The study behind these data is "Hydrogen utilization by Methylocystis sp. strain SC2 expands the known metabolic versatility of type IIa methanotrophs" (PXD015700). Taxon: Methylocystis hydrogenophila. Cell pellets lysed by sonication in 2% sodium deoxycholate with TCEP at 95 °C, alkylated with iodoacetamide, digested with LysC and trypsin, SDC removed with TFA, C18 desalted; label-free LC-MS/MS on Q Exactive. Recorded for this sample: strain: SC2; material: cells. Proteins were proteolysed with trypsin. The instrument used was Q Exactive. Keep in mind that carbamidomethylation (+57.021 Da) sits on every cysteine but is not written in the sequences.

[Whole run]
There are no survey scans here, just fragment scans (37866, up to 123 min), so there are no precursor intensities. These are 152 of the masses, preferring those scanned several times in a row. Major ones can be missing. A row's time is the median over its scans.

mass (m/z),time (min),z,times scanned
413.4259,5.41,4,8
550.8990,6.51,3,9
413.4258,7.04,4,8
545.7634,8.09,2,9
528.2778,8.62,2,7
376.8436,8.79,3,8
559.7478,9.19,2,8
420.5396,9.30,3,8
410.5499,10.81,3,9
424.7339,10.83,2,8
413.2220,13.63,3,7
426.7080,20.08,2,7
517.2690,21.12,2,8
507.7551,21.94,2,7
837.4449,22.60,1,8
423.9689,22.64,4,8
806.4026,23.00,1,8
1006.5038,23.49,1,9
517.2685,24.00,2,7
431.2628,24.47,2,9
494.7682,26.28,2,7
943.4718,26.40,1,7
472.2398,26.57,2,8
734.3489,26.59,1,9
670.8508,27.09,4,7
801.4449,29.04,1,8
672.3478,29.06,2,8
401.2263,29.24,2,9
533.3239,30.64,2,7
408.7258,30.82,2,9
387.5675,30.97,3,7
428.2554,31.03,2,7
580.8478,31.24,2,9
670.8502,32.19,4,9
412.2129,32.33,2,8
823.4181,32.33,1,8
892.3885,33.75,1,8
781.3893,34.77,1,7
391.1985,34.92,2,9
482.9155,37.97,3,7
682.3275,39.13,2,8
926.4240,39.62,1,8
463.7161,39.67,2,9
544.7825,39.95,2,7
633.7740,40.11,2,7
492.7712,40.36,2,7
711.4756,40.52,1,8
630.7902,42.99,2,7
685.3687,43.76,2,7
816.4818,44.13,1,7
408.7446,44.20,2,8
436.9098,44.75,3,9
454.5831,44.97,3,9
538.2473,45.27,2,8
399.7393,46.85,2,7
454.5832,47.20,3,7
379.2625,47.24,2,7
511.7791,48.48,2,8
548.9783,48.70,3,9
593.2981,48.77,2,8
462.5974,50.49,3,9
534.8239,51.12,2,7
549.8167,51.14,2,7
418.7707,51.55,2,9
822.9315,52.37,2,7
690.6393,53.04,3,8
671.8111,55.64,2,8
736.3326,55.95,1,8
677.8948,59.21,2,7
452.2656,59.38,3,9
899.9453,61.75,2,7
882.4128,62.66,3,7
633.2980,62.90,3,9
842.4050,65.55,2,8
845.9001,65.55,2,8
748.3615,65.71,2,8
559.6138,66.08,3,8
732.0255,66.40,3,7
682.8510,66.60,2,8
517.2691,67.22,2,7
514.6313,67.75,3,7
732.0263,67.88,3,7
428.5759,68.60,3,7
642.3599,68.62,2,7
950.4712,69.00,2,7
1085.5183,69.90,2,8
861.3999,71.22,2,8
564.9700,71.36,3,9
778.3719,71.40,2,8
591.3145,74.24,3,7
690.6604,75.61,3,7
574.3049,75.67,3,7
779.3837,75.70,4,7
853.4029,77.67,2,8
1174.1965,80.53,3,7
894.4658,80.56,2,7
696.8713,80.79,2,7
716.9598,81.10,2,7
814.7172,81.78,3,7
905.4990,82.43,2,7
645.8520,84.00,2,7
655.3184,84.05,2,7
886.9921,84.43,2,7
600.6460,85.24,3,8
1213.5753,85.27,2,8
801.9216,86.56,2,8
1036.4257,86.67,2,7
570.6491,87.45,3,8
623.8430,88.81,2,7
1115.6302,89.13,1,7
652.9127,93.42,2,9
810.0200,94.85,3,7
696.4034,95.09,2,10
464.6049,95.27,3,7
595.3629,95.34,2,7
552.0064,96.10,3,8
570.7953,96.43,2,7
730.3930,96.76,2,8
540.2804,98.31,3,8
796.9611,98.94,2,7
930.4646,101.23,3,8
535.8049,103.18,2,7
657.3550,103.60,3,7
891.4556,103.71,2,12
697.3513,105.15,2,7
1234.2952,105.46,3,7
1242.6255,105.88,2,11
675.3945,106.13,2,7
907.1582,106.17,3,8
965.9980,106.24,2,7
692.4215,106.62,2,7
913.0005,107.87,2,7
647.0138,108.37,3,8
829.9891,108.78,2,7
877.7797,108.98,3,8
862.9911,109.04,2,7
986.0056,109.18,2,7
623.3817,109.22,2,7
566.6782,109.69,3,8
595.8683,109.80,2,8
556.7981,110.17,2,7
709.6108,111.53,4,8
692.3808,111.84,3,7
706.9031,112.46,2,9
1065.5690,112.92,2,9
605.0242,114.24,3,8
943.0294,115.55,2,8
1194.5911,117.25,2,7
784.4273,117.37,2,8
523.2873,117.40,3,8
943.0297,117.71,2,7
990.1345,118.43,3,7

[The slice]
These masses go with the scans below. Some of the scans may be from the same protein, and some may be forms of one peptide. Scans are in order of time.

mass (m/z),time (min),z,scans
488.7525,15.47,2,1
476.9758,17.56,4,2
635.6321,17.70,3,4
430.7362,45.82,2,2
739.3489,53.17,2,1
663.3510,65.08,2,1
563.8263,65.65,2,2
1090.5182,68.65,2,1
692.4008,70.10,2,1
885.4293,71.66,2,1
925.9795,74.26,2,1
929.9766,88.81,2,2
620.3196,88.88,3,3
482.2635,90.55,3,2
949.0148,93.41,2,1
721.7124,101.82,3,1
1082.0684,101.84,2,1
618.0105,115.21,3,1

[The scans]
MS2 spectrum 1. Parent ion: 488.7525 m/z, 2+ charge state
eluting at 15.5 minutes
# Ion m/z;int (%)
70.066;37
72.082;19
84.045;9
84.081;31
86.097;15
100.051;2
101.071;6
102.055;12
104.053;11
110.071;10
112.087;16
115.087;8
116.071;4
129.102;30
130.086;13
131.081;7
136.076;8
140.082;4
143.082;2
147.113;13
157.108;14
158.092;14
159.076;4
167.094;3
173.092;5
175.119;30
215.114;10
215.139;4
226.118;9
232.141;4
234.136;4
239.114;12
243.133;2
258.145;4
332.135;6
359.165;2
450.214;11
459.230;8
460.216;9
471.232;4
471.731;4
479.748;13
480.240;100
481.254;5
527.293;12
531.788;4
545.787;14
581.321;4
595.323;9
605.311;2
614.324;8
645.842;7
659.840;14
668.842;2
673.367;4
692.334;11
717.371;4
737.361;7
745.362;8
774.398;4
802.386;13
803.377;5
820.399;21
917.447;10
What each peak is: {"175.119": "y1 +R", "232.141": "y2 +G", "450.214": "y4 +SM", "692.334": "y6 +LE", "820.399": "y7 +Q", "527.293": "b4", "614.324": "b5 +S", "745.362": "b6 +M", "802.386": "b7 +G", "157.108": "y1-H2O", "158.092": "y1-NH3", "215.114": "y2-NH3", "803.377": "y7-NH3", "717.371": "a6", "479.748": "precursor-H2O++", "480.240": "precursor-NH3++", "215.139": "internal LE-CO", "243.133": "internal LE", "84.045": "imm(E-H2O)", "86.097": "imm(L/I)", "101.071": "imm(Q)", "102.055": "imm(E)", "104.053": "imm(M)", "112.087": "imm(R-NH3)"}
Proposed peptide: RQLESMGR
Match confidence: firm, 99%
Source protein: Guanylate cyclase (EHO51_01110, A0A3G8M2D3, Methylocystis rosea)

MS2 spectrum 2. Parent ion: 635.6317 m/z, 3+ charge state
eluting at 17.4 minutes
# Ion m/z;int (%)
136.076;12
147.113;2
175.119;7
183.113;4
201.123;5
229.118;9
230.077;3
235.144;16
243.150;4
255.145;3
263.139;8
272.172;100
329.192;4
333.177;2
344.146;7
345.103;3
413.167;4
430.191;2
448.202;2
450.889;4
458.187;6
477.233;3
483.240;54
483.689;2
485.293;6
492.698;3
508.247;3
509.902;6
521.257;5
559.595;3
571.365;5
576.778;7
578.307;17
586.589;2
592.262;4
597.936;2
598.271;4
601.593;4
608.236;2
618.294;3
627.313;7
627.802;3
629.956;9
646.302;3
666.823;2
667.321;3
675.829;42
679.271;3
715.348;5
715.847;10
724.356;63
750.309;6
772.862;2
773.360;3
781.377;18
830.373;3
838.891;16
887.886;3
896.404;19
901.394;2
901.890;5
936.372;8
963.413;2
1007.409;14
What each peak is: no assignments
Proposed peptide: unidentified

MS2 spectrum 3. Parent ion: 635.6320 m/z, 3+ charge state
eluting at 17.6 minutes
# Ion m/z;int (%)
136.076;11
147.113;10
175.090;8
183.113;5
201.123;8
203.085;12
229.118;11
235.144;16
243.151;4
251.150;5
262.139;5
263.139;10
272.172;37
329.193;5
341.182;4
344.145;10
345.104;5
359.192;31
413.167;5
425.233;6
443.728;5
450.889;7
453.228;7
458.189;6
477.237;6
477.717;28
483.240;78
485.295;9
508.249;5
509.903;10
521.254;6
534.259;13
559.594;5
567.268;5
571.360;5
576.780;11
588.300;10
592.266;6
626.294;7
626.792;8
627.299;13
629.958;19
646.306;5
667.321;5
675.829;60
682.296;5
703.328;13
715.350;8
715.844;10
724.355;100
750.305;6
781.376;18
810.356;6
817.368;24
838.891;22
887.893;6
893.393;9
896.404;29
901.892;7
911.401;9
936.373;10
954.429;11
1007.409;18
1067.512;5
What each peak is: no assignments
Proposed peptide: no reliable match

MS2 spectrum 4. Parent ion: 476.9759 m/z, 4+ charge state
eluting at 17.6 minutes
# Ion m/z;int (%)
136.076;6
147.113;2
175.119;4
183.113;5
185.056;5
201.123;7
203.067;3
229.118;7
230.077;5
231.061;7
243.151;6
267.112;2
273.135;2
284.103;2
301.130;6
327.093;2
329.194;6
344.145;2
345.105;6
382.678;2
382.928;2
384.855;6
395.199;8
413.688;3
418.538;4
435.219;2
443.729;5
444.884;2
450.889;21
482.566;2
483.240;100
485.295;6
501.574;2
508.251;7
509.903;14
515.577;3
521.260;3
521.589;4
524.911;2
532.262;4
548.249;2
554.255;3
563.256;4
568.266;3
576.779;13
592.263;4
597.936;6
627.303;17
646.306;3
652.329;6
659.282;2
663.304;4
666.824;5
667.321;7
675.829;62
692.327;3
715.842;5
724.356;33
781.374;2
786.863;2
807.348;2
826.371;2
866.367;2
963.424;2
What each peak is: no assignments
Proposed peptide: unknown

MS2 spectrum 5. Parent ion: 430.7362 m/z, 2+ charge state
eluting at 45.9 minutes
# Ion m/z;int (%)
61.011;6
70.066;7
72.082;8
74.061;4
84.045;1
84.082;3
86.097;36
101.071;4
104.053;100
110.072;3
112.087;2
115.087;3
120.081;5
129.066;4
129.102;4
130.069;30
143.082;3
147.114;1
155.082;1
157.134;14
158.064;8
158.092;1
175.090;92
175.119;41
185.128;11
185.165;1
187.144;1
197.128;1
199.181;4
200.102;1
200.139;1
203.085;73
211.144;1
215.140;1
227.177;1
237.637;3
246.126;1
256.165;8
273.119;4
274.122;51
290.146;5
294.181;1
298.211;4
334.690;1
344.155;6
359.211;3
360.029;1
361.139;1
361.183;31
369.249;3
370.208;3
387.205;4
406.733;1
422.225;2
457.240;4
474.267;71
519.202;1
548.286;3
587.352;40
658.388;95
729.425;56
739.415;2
What each peak is: {"175.119": "y1 +R", "290.146": "y2 +D", "361.183": "y3 +A", "474.267": "y4 +L", "237.637": "y4++", "587.352": "y5 +L", "294.181": "y5++", "658.388": "y6 +A", "729.425": "y7 +A", "203.085": "b2 +MA", "274.122": "b3 +A", "387.205": "b4 +L", "158.092": "y1-NH3", "273.119": "y2-NH3", "344.155": "y3-NH3", "457.240": "y4-NH3", "175.090": "a2", "246.126": "a3", "359.211": "a4", "422.225": "precursor-NH3++", "115.087": "internal AA-CO", "143.082": "internal AA", "157.134": "internal AL-CO", "185.128": "internal AL", "199.181": "internal LL-CO", "227.177": "internal LL", "256.165": "internal AAL", "298.211": "internal ALL", "369.249": "internal AALL", "86.097": "imm(L/I)", "104.053": "imm(M)", "112.087": "imm(R-NH3)"}
Proposed peptide: MAALLADR
Match confidence: firm, 99%
Source protein: FAD-binding protein (F7D13_10745, A0ABX6EKN9, Methylocystis rosea)

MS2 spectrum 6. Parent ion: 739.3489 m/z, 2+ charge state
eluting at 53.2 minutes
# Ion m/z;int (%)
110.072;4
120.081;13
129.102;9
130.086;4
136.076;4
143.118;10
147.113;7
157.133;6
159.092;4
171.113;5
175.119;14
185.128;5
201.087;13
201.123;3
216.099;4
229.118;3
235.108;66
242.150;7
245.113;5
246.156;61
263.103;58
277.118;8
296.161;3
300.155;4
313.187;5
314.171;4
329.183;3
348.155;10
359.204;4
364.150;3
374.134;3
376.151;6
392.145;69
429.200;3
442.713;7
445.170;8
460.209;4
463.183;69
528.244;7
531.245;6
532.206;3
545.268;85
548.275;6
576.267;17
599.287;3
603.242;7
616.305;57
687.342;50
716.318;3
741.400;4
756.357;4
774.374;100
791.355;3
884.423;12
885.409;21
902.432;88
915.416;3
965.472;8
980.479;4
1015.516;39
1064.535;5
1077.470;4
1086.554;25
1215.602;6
What each peak is: {"175.119": "y1 +R", "246.156": "y2 +A", "687.342": "y7", "774.374": "y8 +S", "902.432": "y9 +Q", "1015.516": "y10 +L", "1086.554": "y11 +A", "1215.602": "y12 +E", "263.103": "b2 +DF", "392.145": "b3 +E", "463.183": "b4 +A", "576.267": "b5 +L", "791.355": "b7 +QS", "756.357": "y8-H2O", "884.423": "y9-H2O", "885.409": "y9-NH3", "442.713": "y9-H2O++", "374.134": "b3-H2O", "445.170": "b4-H2O", "235.108": "a2", "364.150": "a3", "548.275": "a5", "157.133": "internal AL-CO", "185.128": "internal AL", "201.087": "internal EA", "216.099": "internal QS", "242.150": "internal LQ", "277.118": "internal FE", "296.161": "internal EAL-H2O", "313.187": "internal ALQ", "314.171": "internal EAL", "329.183": "internal LQS", "348.155": "internal FEA", "120.081": "imm(F)"}
Proposed peptide: DFEALQSSAPADAR
Match confidence: good, 95%
Source protein: Guanylate cyclase (EHO51_01110, A0A3G8M2D3, Methylocystis rosea)

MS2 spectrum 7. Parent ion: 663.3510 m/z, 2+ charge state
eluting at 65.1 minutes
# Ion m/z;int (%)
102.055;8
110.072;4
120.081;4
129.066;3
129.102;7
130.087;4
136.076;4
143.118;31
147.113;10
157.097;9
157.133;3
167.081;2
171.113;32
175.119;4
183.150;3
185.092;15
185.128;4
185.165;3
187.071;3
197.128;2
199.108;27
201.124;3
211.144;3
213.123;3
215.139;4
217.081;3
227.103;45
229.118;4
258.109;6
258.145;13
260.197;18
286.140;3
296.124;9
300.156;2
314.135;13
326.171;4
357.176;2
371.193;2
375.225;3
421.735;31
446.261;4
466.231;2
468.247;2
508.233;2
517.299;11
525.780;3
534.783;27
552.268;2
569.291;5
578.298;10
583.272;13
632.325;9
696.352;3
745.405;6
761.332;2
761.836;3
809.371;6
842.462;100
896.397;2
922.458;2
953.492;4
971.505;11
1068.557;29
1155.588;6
What each peak is: {"147.113": "y1 +K", "260.197": "y2 +L", "375.225": "y3 +D", "446.261": "y4 +A", "517.299": "y5 +A", "632.325": "y6 +D", "745.405": "y7 +L", "842.462": "y8 +P", "421.735": "y8++", "971.505": "y9 +E", "1068.557": "y10 +P", "534.783": "y10++", "1155.588": "y11 +S", "578.298": "y11++", "171.113": "b2 +GL", "258.145": "b3 +S", "129.102": "y1-H2O", "130.087": "y1-NH3", "953.492": "y9-H2O", "525.780": "y10-H2O++", "569.291": "y11-H2O++", "466.231": "b5-H2O", "143.118": "a2", "157.097": "internal SP-CO", "167.081": "internal SP-H2O", "183.150": "internal PL-CO", "185.092": "internal SP", "187.071": "internal DA", "199.108": "internal PE-CO", "201.124": "internal LS", "211.144": "internal PL", "227.103": "internal PE", "229.118": "internal LD", "258.109": "internal DAA", "296.124": "internal SPE-H2O", "300.156": "internal LDA", "314.135": "internal SPE", "326.171": "internal PLD", "371.193": "internal LDAA", "468.247": "internal PLDAA", "552.268": "internal PEPLD", "583.272": "internal PLDAAD", "102.055": "imm(E)"}
Proposed peptide: GLSPEPLDAADLK
Match confidence: firm, 99%
Source protein: MOSC domain-containing protein (F7D13_13800, A0ABX6EKT4, Methylocystis rosea)

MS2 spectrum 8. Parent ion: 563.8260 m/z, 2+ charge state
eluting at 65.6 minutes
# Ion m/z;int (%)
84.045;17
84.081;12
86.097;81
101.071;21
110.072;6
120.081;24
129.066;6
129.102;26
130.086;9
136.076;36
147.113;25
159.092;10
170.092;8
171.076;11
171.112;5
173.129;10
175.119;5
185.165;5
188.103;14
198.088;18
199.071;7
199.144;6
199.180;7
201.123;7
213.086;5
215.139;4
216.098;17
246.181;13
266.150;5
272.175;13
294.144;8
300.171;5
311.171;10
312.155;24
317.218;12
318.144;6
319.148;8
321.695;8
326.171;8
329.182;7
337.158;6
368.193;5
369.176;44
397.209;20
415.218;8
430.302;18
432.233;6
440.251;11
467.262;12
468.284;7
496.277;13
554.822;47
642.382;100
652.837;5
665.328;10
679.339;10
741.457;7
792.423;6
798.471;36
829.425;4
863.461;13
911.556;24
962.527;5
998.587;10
What each peak is: {"147.113": "y1 +K", "246.181": "y2 +V", "317.218": "y3 +A", "430.302": "y4 +L", "642.382": "y6 +PD", "321.695": "y6++", "741.457": "y7 +V", "798.471": "y8 +G", "911.556": "y9 +L", "998.587": "y10 +S", "216.098": "b2 +QS", "329.182": "b3 +L", "129.102": "y1-H2O", "130.086": "y1-NH3", "198.088": "b2-H2O", "199.071": "b2-NH3", "311.171": "b3-H2O", "312.155": "b3-NH3", "368.193": "b4-H2O", "369.176": "b4-NH3", "467.262": "b5-H2O", "679.339": "b7-H2O", "792.423": "b8-H2O", "863.461": "b9-H2O", "962.527": "b10-H2O", "101.071": "a1", "188.103": "a2", "554.822": "precursor-H2O++", "171.112": "internal LG", "173.129": "internal SL-CO", "201.123": "internal SL", "213.086": "internal PD", "326.171": "internal PDL", "397.209": "internal PDLA", "496.277": "internal PDLAV", "84.045": "imm(Q-NH3)", "84.081": "imm(K-NH3)", "86.097": "imm(L/I)"}
Proposed peptide: QSLGVPDLAVK
Match confidence: firm, 99%
Source protein: FAD-binding protein (F7D13_10745, A0ABX6EKN9, Methylocystis rosea)

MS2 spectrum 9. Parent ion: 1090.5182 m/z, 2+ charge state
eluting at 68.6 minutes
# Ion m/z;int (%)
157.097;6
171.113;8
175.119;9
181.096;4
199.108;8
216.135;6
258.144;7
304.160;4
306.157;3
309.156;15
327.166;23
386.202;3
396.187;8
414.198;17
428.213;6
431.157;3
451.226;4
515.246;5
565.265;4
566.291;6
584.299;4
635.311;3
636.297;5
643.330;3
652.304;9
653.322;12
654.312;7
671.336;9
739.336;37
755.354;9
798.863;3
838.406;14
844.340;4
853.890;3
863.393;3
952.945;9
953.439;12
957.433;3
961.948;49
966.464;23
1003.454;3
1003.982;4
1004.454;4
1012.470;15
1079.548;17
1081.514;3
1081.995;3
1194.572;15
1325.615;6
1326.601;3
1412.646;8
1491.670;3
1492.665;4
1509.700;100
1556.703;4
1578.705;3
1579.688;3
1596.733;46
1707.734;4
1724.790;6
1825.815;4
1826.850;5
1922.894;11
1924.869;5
What each peak is: {"175.119": "y1 +R", "304.160": "y2 +E", "451.226": "y3 +F", "652.304": "y5 +SN", "739.336": "y6 +S", "838.406": "y7 +V", "966.464": "y8 +Q", "1079.548": "y9 +I", "1194.572": "y10 +D", "1325.615": "y11 +M", "1412.646": "y12 +S", "1509.700": "y13 +P", "755.354": "y13++", "1596.733": "y14 +S", "798.863": "y14++", "1724.790": "y15 +Q", "1922.894": "y17 +PT", "961.948": "y17++", "1012.470": "y18++ +T", "157.097": "b2 +GV", "258.144": "b3 +T", "584.299": "b6 +PTQ", "671.336": "b7 +S", "1492.665": "y13-NH3", "853.890": "y15-H2O++", "952.945": "y17-H2O++", "953.439": "y17-NH3++", "566.291": "b6-H2O", "653.322": "b7-H2O", "654.312": "b7-NH3", "1081.514": "precursor-H2O++", "1081.995": "precursor-NH3++", "171.113": "internal TP-CO", "181.096": "internal TP-H2O", "199.108": "internal TP", "309.156": "internal PTQ-H2O", "327.166": "internal PTQ", "414.198": "internal PTQS", "428.213": "internal TPTQ", "431.157": "internal PSMD"}
Proposed peptide: GVTPTQSPSMDIQVSSNFER
Match confidence: firm, 99%
Source protein: Threonine synthase (EHO51_02955, A0A3G8M4B8, Methylocystis rosea)

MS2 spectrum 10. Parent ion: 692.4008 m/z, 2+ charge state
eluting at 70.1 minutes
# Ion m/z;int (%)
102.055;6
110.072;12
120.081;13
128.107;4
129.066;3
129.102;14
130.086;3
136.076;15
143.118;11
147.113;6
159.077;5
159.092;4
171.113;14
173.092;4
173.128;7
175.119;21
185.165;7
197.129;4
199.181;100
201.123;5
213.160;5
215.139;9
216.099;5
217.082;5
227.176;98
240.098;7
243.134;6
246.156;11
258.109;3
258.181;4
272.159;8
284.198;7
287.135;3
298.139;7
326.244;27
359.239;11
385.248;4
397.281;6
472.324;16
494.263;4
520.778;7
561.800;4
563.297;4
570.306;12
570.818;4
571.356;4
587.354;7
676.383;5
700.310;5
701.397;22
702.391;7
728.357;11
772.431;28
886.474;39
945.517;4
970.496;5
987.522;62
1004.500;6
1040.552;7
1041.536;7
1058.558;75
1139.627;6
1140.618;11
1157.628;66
What each peak is: {"175.119": "y1 +R", "246.156": "y2 +A", "359.239": "y3 +L", "472.324": "y4 +I", "587.354": "y5 +D", "701.397": "y6 +N", "772.431": "y7 +A", "886.474": "y8 +N", "987.522": "y9 +T", "494.263": "y9++", "1058.558": "y10 +A", "1157.628": "y11 +V", "227.176": "b2 +LI", "326.244": "b3 +V", "397.281": "b4 +A", "970.496": "y9-NH3", "1040.552": "y10-H2O", "1041.536": "y10-NH3", "520.778": "y10-H2O++", "1139.627": "y11-H2O", "199.181": "a2", "143.118": "internal VA-CO", "171.113": "internal VA", "173.092": "internal AT", "185.165": "internal IV-CO", "213.160": "internal IV", "216.099": "internal TN", "272.159": "internal VAT", "284.198": "internal IVA", "287.135": "internal ATN"}
Proposed peptide: LIVATNANDILAR
Match confidence: firm, 99%
Source protein: a variant or close relative of Threonine synthase (EHO51_02955, A0A3G8M4B8, Methylocystis rosea)

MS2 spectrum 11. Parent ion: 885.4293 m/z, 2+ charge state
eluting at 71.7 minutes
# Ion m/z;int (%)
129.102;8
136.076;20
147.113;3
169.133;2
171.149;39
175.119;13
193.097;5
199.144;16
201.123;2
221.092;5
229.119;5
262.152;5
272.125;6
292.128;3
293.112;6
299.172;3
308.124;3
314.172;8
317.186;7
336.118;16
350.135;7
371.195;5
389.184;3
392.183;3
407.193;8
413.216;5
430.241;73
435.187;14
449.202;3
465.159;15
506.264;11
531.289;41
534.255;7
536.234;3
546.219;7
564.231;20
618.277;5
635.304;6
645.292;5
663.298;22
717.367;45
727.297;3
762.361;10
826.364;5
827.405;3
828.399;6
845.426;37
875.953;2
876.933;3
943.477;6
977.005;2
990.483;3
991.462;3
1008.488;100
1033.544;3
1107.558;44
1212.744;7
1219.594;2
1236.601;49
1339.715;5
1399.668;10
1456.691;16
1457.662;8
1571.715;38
What each peak is: {"175.119": "y1 +R", "262.152": "y2 +S", "430.241": "y4 +PA", "531.289": "y5 +T", "717.367": "y6 +W", "845.426": "y7 +Q", "1008.488": "y8 +Y", "1107.558": "y9 +V", "1236.601": "y10 +E", "1399.668": "y11 +Y", "1456.691": "y12 +G", "1571.715": "y13 +D", "199.144": "b2 +VV", "314.172": "b3 +D", "371.195": "b4 +G", "534.255": "b5 +Y", "663.298": "b6 +E", "762.361": "b7 +V", "413.216": "y4-NH3", "828.399": "y7-NH3", "990.483": "y8-H2O", "991.462": "y8-NH3", "645.292": "b6-H2O", "171.149": "a2", "506.264": "a5", "635.304": "a6", "193.097": "internal GY-CO", "201.123": "internal EV-CO", "221.092": "internal GY", "229.119": "internal EV", "272.125": "internal VDG", "292.128": "internal YQ", "293.112": "internal YE", "336.118": "internal DGY", "350.135": "internal GYE", "392.183": "internal YEV", "435.187": "internal VDGY", "449.202": "internal GYEV", "465.159": "internal DGYE", "136.076": "imm(Y)"}
Proposed peptide: VVDGYEVYQWTPASR
Match confidence: firm, 99%
Source protein: Guanylate cyclase (EHO51_01110, A0A3G8M2D3, Methylocystis rosea)

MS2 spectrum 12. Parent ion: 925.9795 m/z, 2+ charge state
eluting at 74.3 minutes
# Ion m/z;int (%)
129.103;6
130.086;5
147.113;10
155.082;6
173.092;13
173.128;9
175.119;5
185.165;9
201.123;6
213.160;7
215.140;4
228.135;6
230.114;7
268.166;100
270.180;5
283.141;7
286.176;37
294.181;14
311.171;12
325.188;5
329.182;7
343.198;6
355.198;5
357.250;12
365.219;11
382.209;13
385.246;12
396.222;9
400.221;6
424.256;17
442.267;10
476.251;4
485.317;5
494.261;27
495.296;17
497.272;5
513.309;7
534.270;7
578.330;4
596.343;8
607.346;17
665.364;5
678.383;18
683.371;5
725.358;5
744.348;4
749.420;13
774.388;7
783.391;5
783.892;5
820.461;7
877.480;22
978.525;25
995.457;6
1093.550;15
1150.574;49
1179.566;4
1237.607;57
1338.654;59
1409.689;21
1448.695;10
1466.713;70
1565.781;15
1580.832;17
What each peak is: {"147.113": "y1 +K", "294.181": "y2 +F", "365.219": "y3 +A", "494.261": "y4 +E", "607.346": "y5 +I", "678.383": "y6 +A", "749.420": "y7 +A", "820.461": "y8 +A", "877.480": "y9 +G", "978.525": "y10 +T", "1093.550": "y11 +D", "1150.574": "y12 +G", "1237.607": "y13 +S", "1338.654": "y14 +T", "1409.689": "y15 +A", "1466.713": "y16 +G", "1565.781": "y17 +V", "783.391": "y17++", "173.092": "b2 +AT", "286.176": "b3 +I", "385.246": "b4 +V", "442.267": "b5 +G", "513.309": "b6 +A", "129.103": "y1-H2O", "130.086": "y1-NH3", "476.251": "y4-H2O", "1448.695": "y16-H2O", "774.388": "y17-H2O++", "155.082": "b2-H2O", "268.166": "b3-H2O", "424.256": "b5-H2O", "495.296": "b6-H2O", "596.343": "b7-H2O", "683.371": "b8-H2O", "357.250": "a4", "185.165": "internal IV-CO", "213.160": "internal IV", "215.140": "internal TI", "228.135": "internal VGA", "230.114": "internal GAT", "270.180": "internal IVG", "329.182": "internal VGAT", "783.892": "y17++ iso1"}
Proposed peptide: ATIVGATSGDTGAAAIEAFK
Match confidence: firm, 99%
Source protein: Threonine synthase (EHO51_02955, A0A3G8M4B8, Methylocystis rosea)

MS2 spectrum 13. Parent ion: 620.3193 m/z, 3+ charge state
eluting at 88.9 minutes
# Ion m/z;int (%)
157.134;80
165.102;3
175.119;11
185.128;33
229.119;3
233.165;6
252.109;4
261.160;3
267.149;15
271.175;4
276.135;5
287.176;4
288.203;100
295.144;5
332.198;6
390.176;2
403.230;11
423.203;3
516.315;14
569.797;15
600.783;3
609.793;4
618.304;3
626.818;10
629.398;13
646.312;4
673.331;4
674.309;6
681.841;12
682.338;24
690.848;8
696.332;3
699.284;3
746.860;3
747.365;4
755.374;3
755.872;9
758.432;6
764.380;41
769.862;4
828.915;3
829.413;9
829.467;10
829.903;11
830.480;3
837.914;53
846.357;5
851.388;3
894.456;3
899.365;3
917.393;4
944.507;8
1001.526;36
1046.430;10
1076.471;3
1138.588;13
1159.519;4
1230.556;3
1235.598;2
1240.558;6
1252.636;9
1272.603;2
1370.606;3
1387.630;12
What each peak is: {"175.119": "y1 +R", "288.203": "y2 +L", "403.230": "y3 +D", "516.315": "y4 +L", "629.398": "y5 +L", "944.507": "y8 +DAE", "1001.526": "y9 +G", "1138.588": "y10 +H", "569.797": "y10++", "1252.636": "y11 +N", "626.818": "y11++", "690.848": "y12++ +Q", "764.380": "y13++ +F", "837.914": "y14++ +F", "894.456": "y15++ +L", "185.128": "b2 +AL", "332.198": "b3 +F", "1230.556": "b11", "271.175": "y2-NH3", "1235.598": "y11-NH3", "618.304": "y11-NH3++", "681.841": "y12-H2O++", "682.338": "y12-NH3++", "755.374": "y13-H2O++", "755.872": "y13-NH3++", "828.915": "y14-H2O++", "157.134": "a2", "229.119": "internal LD", "233.165": "internal LF-CO", "252.109": "internal NH", "261.160": "internal LF", "267.149": "internal FF-CO", "276.135": "internal FQ", "295.144": "internal FF", "390.176": "internal FQN", "423.203": "internal FFQ"}
Proposed peptide: ALFFQNHGDAELLDLR
Match confidence: firm, 99%
Source protein: Host attachment protein (EHO51_13310, A0A3G8M957, Methylocystis rosea)

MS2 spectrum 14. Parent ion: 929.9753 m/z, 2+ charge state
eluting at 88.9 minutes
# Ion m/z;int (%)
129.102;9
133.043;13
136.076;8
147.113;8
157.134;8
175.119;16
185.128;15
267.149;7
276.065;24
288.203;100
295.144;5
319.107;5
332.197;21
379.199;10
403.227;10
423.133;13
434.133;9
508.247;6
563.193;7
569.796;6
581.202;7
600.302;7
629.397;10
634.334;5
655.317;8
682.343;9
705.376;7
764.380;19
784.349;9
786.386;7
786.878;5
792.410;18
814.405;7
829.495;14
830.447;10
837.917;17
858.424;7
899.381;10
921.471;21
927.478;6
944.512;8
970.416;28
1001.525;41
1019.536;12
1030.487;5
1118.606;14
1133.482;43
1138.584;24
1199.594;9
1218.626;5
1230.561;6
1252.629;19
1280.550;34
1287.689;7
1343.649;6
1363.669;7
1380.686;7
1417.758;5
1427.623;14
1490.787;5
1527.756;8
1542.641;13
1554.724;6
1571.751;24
Same neutral mass as scan 13, in a different charge state and at about the same time. Shared peaks include that scan's y5, y8, y9, y10, y10++, y11, y13++ and y14++.
What each peak is: {"175.119": "y1 +R", "288.203": "y2 +L", "403.227": "y3 +D", "629.397": "y5 +LL", "944.512": "y8 +DAE", "1001.525": "y9 +G", "1138.584": "y10 +H", "569.796": "y10++", "1252.629": "y11 +N", "1380.686": "y12 +Q", "1527.756": "y13 +F", "764.380": "y13++", "837.917": "y14++ +F", "185.128": "b2 +AL", "332.197": "b3 +F", "858.424": "b7", "1230.561": "b11", "1343.649": "b12 +L", "1571.751": "b14 +LD", "927.478": "y8-NH3", "1363.669": "y12-NH3", "1554.724": "b14-NH3", "157.134": "a2", "921.471": "precursor-NH3++", "267.149": "internal FF-CO", "295.144": "internal FF"}
Proposed peptide: ALFFQNHGDAELLDLR
Match confidence: firm, 99%
Source protein: Host attachment protein (EHO51_13310, A0A3G8M957, Methylocystis rosea)
Probable second peptide in the scan: SACDFFYADEFETMK/2 at m/z 930.88, with y1 147.113, b3 319.107, y3 379.199, b4 434.133, y4 508.247, b5 581.202, y6 784.349, y7 899.381, y8 970.416, y9 1133.482, y10 1280.550, y11 1427.623, y12 1542.641

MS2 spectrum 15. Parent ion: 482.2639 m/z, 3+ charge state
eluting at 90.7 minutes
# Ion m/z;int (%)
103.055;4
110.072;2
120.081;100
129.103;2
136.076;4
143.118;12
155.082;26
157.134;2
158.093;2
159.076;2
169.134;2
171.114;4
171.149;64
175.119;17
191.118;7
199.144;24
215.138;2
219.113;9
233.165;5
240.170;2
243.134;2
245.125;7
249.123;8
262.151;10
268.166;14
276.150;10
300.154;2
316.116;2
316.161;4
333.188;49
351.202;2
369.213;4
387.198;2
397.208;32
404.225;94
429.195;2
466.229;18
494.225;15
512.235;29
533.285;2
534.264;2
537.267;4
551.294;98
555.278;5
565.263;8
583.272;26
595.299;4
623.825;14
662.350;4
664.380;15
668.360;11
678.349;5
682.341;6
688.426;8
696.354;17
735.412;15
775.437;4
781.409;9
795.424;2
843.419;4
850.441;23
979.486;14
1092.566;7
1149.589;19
What each peak is: {"175.119": "y1 +R", "262.151": "y2 +S", "333.188": "y3 +A", "404.225": "y4 +A", "551.294": "y5 +F", "276.150": "y5++", "664.380": "y6 +L", "735.412": "y7 +A", "850.441": "y8 +D", "979.486": "y9 +E", "1092.566": "y10 +L", "1149.589": "y11 +G", "623.825": "y12++ +P", "199.144": "b2 +VV", "781.409": "b8", "158.093": "y1-NH3", "245.125": "y2-NH3", "316.161": "y3-NH3", "387.198": "y4-NH3", "533.285": "y5-H2O", "534.264": "y5-NH3", "171.149": "a2", "143.118": "internal GL-CO", "155.082": "internal PG", "159.076": "internal AS", "171.114": "internal GL", "191.118": "internal FA-CO", "215.138": "internal LE-CO", "219.113": "internal FA", "243.134": "internal LE", "268.166": "internal PGL", "300.154": "internal GLE", "316.116": "internal EDA", "397.208": "internal PGLE", "429.195": "internal LEDA", "512.235": "internal PGLED", "583.272": "internal PGLEDA", "120.081": "imm(F)"}
Proposed peptide: VVPGLEDALFAASR
Match confidence: firm, 99%
Source protein: FAD-binding protein (F7D13_10745, A0ABX6EKN9, Methylocystis rosea)

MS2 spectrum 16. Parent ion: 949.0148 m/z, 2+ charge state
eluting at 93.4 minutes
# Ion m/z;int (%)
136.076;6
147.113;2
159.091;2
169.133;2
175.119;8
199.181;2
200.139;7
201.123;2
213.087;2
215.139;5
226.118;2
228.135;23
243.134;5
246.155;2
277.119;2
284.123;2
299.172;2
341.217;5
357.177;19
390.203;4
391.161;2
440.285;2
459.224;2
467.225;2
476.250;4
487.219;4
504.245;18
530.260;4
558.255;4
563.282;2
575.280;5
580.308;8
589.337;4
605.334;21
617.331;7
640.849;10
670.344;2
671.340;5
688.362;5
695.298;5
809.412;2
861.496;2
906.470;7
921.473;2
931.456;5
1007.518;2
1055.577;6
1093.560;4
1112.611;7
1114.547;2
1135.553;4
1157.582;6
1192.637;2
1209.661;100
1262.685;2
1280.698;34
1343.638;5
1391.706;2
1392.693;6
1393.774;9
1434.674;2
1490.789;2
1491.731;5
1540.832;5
What each peak is: {"175.119": "y1 +R", "246.155": "y2 +A", "1055.577": "y10", "1112.611": "y11 +G", "1209.661": "y12 +P", "605.334": "y12++", "1280.698": "y13 +A", "640.849": "y13++", "1393.774": "y14 +I", "1540.832": "y15 +F", "228.135": "b2 +NL", "357.177": "b3 +E", "504.245": "b4 +F", "617.331": "b5 +I", "688.362": "b6 +A", "1192.637": "y12-NH3", "1262.685": "y13-H2O", "487.219": "b4-NH3", "670.344": "b6-H2O", "671.340": "b6-NH3", "921.473": "b9-H2O", "200.139": "a2", "476.250": "a4", "589.337": "a5", "215.139": "internal LE-CO", "226.118": "internal APG", "243.134": "internal LE", "277.119": "internal EF", "284.123": "internal GPE", "390.203": "internal LEF"}
Proposed peptide: NLEFIAPGPEQSALALAR
Match confidence: firm, 99%
Source protein: histidine kinase (F7D13_12310, A0ABX6EJ70, Methylocystis rosea)

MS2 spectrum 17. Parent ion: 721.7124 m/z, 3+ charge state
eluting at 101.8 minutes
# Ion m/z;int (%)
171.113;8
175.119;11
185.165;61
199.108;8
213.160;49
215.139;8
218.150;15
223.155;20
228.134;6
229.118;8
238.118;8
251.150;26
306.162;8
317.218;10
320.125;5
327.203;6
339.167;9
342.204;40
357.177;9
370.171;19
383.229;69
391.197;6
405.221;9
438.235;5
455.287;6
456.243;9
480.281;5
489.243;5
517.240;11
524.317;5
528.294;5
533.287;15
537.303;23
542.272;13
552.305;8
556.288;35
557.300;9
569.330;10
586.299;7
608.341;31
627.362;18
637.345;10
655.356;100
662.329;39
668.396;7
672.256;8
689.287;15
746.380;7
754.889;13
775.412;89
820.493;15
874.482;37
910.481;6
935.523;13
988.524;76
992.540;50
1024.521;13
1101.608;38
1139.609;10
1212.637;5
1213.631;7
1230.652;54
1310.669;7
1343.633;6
What each peak is: {"218.150": "y2 +AK", "317.218": "y3 +V", "480.281": "y4 +Y", "537.303": "y5 +G", "608.341": "y6 +A", "820.493": "y8 +VL", "935.523": "y9 +D", "992.540": "y10 +G", "1139.609": "y11 +F", "1310.669": "y13 +GN", "754.889": "y15++ +PT", "251.150": "b2 +HI", "556.288": "b5 +SFA", "655.356": "b6 +V", "910.481": "b9 +PTG", "1024.521": "b10 +N", "586.299": "b11++ +F", "1343.633": "b13 +GD", "746.380": "y15-NH3++", "637.345": "b6-H2O", "223.155": "a2", "528.294": "a5", "627.362": "a6", "320.125": "internal FGD", "370.171": "internal PTGN", "391.197": "internal AGYV", "517.240": "internal PTGNF"}
Proposed peptide: HISFAVPTGNFGDVLAGYVAK
Match confidence: firm, 99%
Source protein: Threonine synthase (EHO51_02955, A0A3G8M4B8, Methylocystis rosea)
Probable second peptide in the scan: LVEINVIEQVMR/2 at m/z 721.90, with y1 175.119, b2 213.160, y2 306.162, b3 342.204, b4 455.287, y4 533.287, b5 569.330, y5 662.329, b6 668.396, y6 775.412, y7 874.482, y8 988.524, y9 1101.608, y10 1230.652

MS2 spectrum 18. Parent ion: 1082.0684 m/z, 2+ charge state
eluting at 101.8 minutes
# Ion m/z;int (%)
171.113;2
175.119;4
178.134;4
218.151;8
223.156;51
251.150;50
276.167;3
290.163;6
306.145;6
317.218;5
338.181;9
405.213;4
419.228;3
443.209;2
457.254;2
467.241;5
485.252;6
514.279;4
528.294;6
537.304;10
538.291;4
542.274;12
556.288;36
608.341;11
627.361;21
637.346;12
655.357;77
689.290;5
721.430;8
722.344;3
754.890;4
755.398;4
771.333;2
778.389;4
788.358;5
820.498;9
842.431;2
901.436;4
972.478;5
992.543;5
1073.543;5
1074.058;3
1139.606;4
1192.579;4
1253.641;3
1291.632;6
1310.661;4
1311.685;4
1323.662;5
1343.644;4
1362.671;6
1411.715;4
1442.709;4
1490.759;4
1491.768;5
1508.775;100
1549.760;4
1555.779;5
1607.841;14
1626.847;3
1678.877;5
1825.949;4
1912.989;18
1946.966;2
The same neutral mass as scan 17, at another charge and at about the same time. The peaks in common include scan 17's y3, y5, y6, y8, y10, y11, y13 and y15++.
What each peak is: {"218.151": "y2 +AK", "317.218": "y3 +V", "537.304": "y5 +GY", "608.341": "y6 +A", "721.430": "y7 +L", "820.498": "y8 +V", "992.543": "y10 +GD", "1139.606": "y11 +F", "1253.641": "y12 +N", "1310.661": "y13 +G", "1411.715": "y14 +T", "1508.775": "y15 +P", "754.890": "y15++", "1607.841": "y16 +V", "1678.877": "y17 +A", "1825.949": "y18 +F", "1912.989": "y19 +S", "251.150": "b2 +HI", "338.181": "b3 +S", "485.252": "b4 +F", "556.288": "b5 +A", "655.357": "b6 +V", "1343.644": "b13", "1442.709": "b14 +V", "1555.779": "b15 +L", "778.389": "b15++", "1626.847": "b16 +A", "842.431": "b17++ +G", "1490.759": "y15-H2O", "1491.768": "y15-NH3", "467.241": "b4-H2O", "637.346": "b6-H2O", "223.156": "a2", "457.254": "a4", "528.294": "a5", "627.361": "a6", "1073.543": "precursor-NH3++", "171.113": "internal AV", "306.145": "internal SFA", "405.213": "internal SFAV", "419.228": "internal ISFA", "755.398": "y15++ iso1"}
Proposed peptide: HISFAVPTGNFGDVLAGYVAK
Match confidence: firm, 99%
Source protein: Threonine synthase (EHO51_02955, A0A3G8M4B8, Methylocystis rosea)

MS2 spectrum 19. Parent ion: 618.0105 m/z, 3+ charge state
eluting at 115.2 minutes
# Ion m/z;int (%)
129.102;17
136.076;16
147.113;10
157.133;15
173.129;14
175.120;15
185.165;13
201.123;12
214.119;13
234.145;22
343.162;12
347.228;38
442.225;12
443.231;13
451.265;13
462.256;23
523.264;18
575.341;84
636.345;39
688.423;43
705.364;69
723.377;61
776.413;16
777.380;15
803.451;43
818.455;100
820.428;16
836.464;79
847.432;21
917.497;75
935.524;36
What each peak is: {"147.113": "y1 +K", "234.145": "y2 +S", "347.228": "y3 +L", "462.256": "y4 +D", "575.341": "y5 +L", "688.423": "y6 +L", "803.451": "y7 +D", "917.497": "y8 +N", "523.264": "b6", "636.345": "b7 +L", "723.377": "b8 +S", "836.464": "b9 +L", "935.524": "b10 +V", "129.102": "y1-H2O", "705.364": "b8-H2O", "818.455": "b9-H2O", "173.129": "internal LS-CO", "201.123": "internal LS", "214.119": "internal VN", "343.162": "internal NDL"}
Proposed peptide: ASGAHVLSLVNDLLDLSK
Match confidence: firm, 99%
Source protein: histidine kinase (F7D13_12310, A0ABX6EJ70, Methylocystis rosea)

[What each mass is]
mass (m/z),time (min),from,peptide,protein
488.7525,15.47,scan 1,RQLESMGR,Guanylate cyclase (A0A3G8M2D3)
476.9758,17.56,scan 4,not assigned,-
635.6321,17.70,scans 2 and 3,not assigned,-
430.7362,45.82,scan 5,MAALLADR,FAD-binding protein (A0ABX6EKN9)
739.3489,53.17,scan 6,DFEALQSSAPADAR,Guanylate cyclase (A0A3G8M2D3)
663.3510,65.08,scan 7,GLSPEPLDAADLK,MOSC domain-containing protein (A0ABX6EKT4)
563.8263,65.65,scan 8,QSLGVPDLAVK,FAD-binding protein (A0ABX6EKN9)
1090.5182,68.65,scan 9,GVTPTQSPSMDIQVSSNFER,Threonine synthase (A0A3G8M4B8)
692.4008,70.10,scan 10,LIVATNANDILAR,a variant or close relative of Threonine synthase (A0A3G8M4B8)
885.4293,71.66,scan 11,VVDGYEVYQWTPASR,Guanylate cyclase (A0A3G8M2D3)
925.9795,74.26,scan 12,ATIVGATSGDTGAAAIEAFK,Threonine synthase (A0A3G8M4B8)
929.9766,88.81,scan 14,ALFFQNHGDAELLDLR,Host attachment protein (A0A3G8M957)
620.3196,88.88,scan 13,ALFFQNHGDAELLDLR,Host attachment protein (A0A3G8M957)
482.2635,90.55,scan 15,VVPGLEDALFAASR,FAD-binding protein (A0ABX6EKN9)
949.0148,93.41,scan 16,NLEFIAPGPEQSALALAR,histidine kinase (A0ABX6EJ70)
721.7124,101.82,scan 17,HISFAVPTGNFGDVLAGYVAK,Threonine synthase (A0A3G8M4B8)
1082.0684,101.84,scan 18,HISFAVPTGNFGDVLAGYVAK,Threonine synthase (A0A3G8M4B8)
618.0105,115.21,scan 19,ASGAHVLSLVNDLLDLSK,histidine kinase (A0ABX6EJ70)

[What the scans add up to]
- Scans 1, 6 and 11: 3 peptides of Guanylate cyclase (EHO51_01110, A0A3G8M2D3, Methylocystis rosea). These scans cover residues 114-127, 159-166 and 319-333 of its 341 residues.
- Scans 5, 8 and 15: 3 peptides of FAD-binding protein (F7D13_10745, A0ABX6EKN9, Methylocystis rosea). These scans cover residues 59-72, 264-274 and 283-290 of its 548 residues.
- Scans 9, 10, 12, 17 and 18: 4 peptides of Threonine synthase (EHO51_02955, A0A3G8M4B8, Methylocystis rosea) or of its close relatives.
- Scans 16 and 19: 2 peptides of histidine kinase (F7D13_12310, A0ABX6EJ70, Methylocystis rosea). These scans cover residues 357-374 and 566-583 of its 749 residues.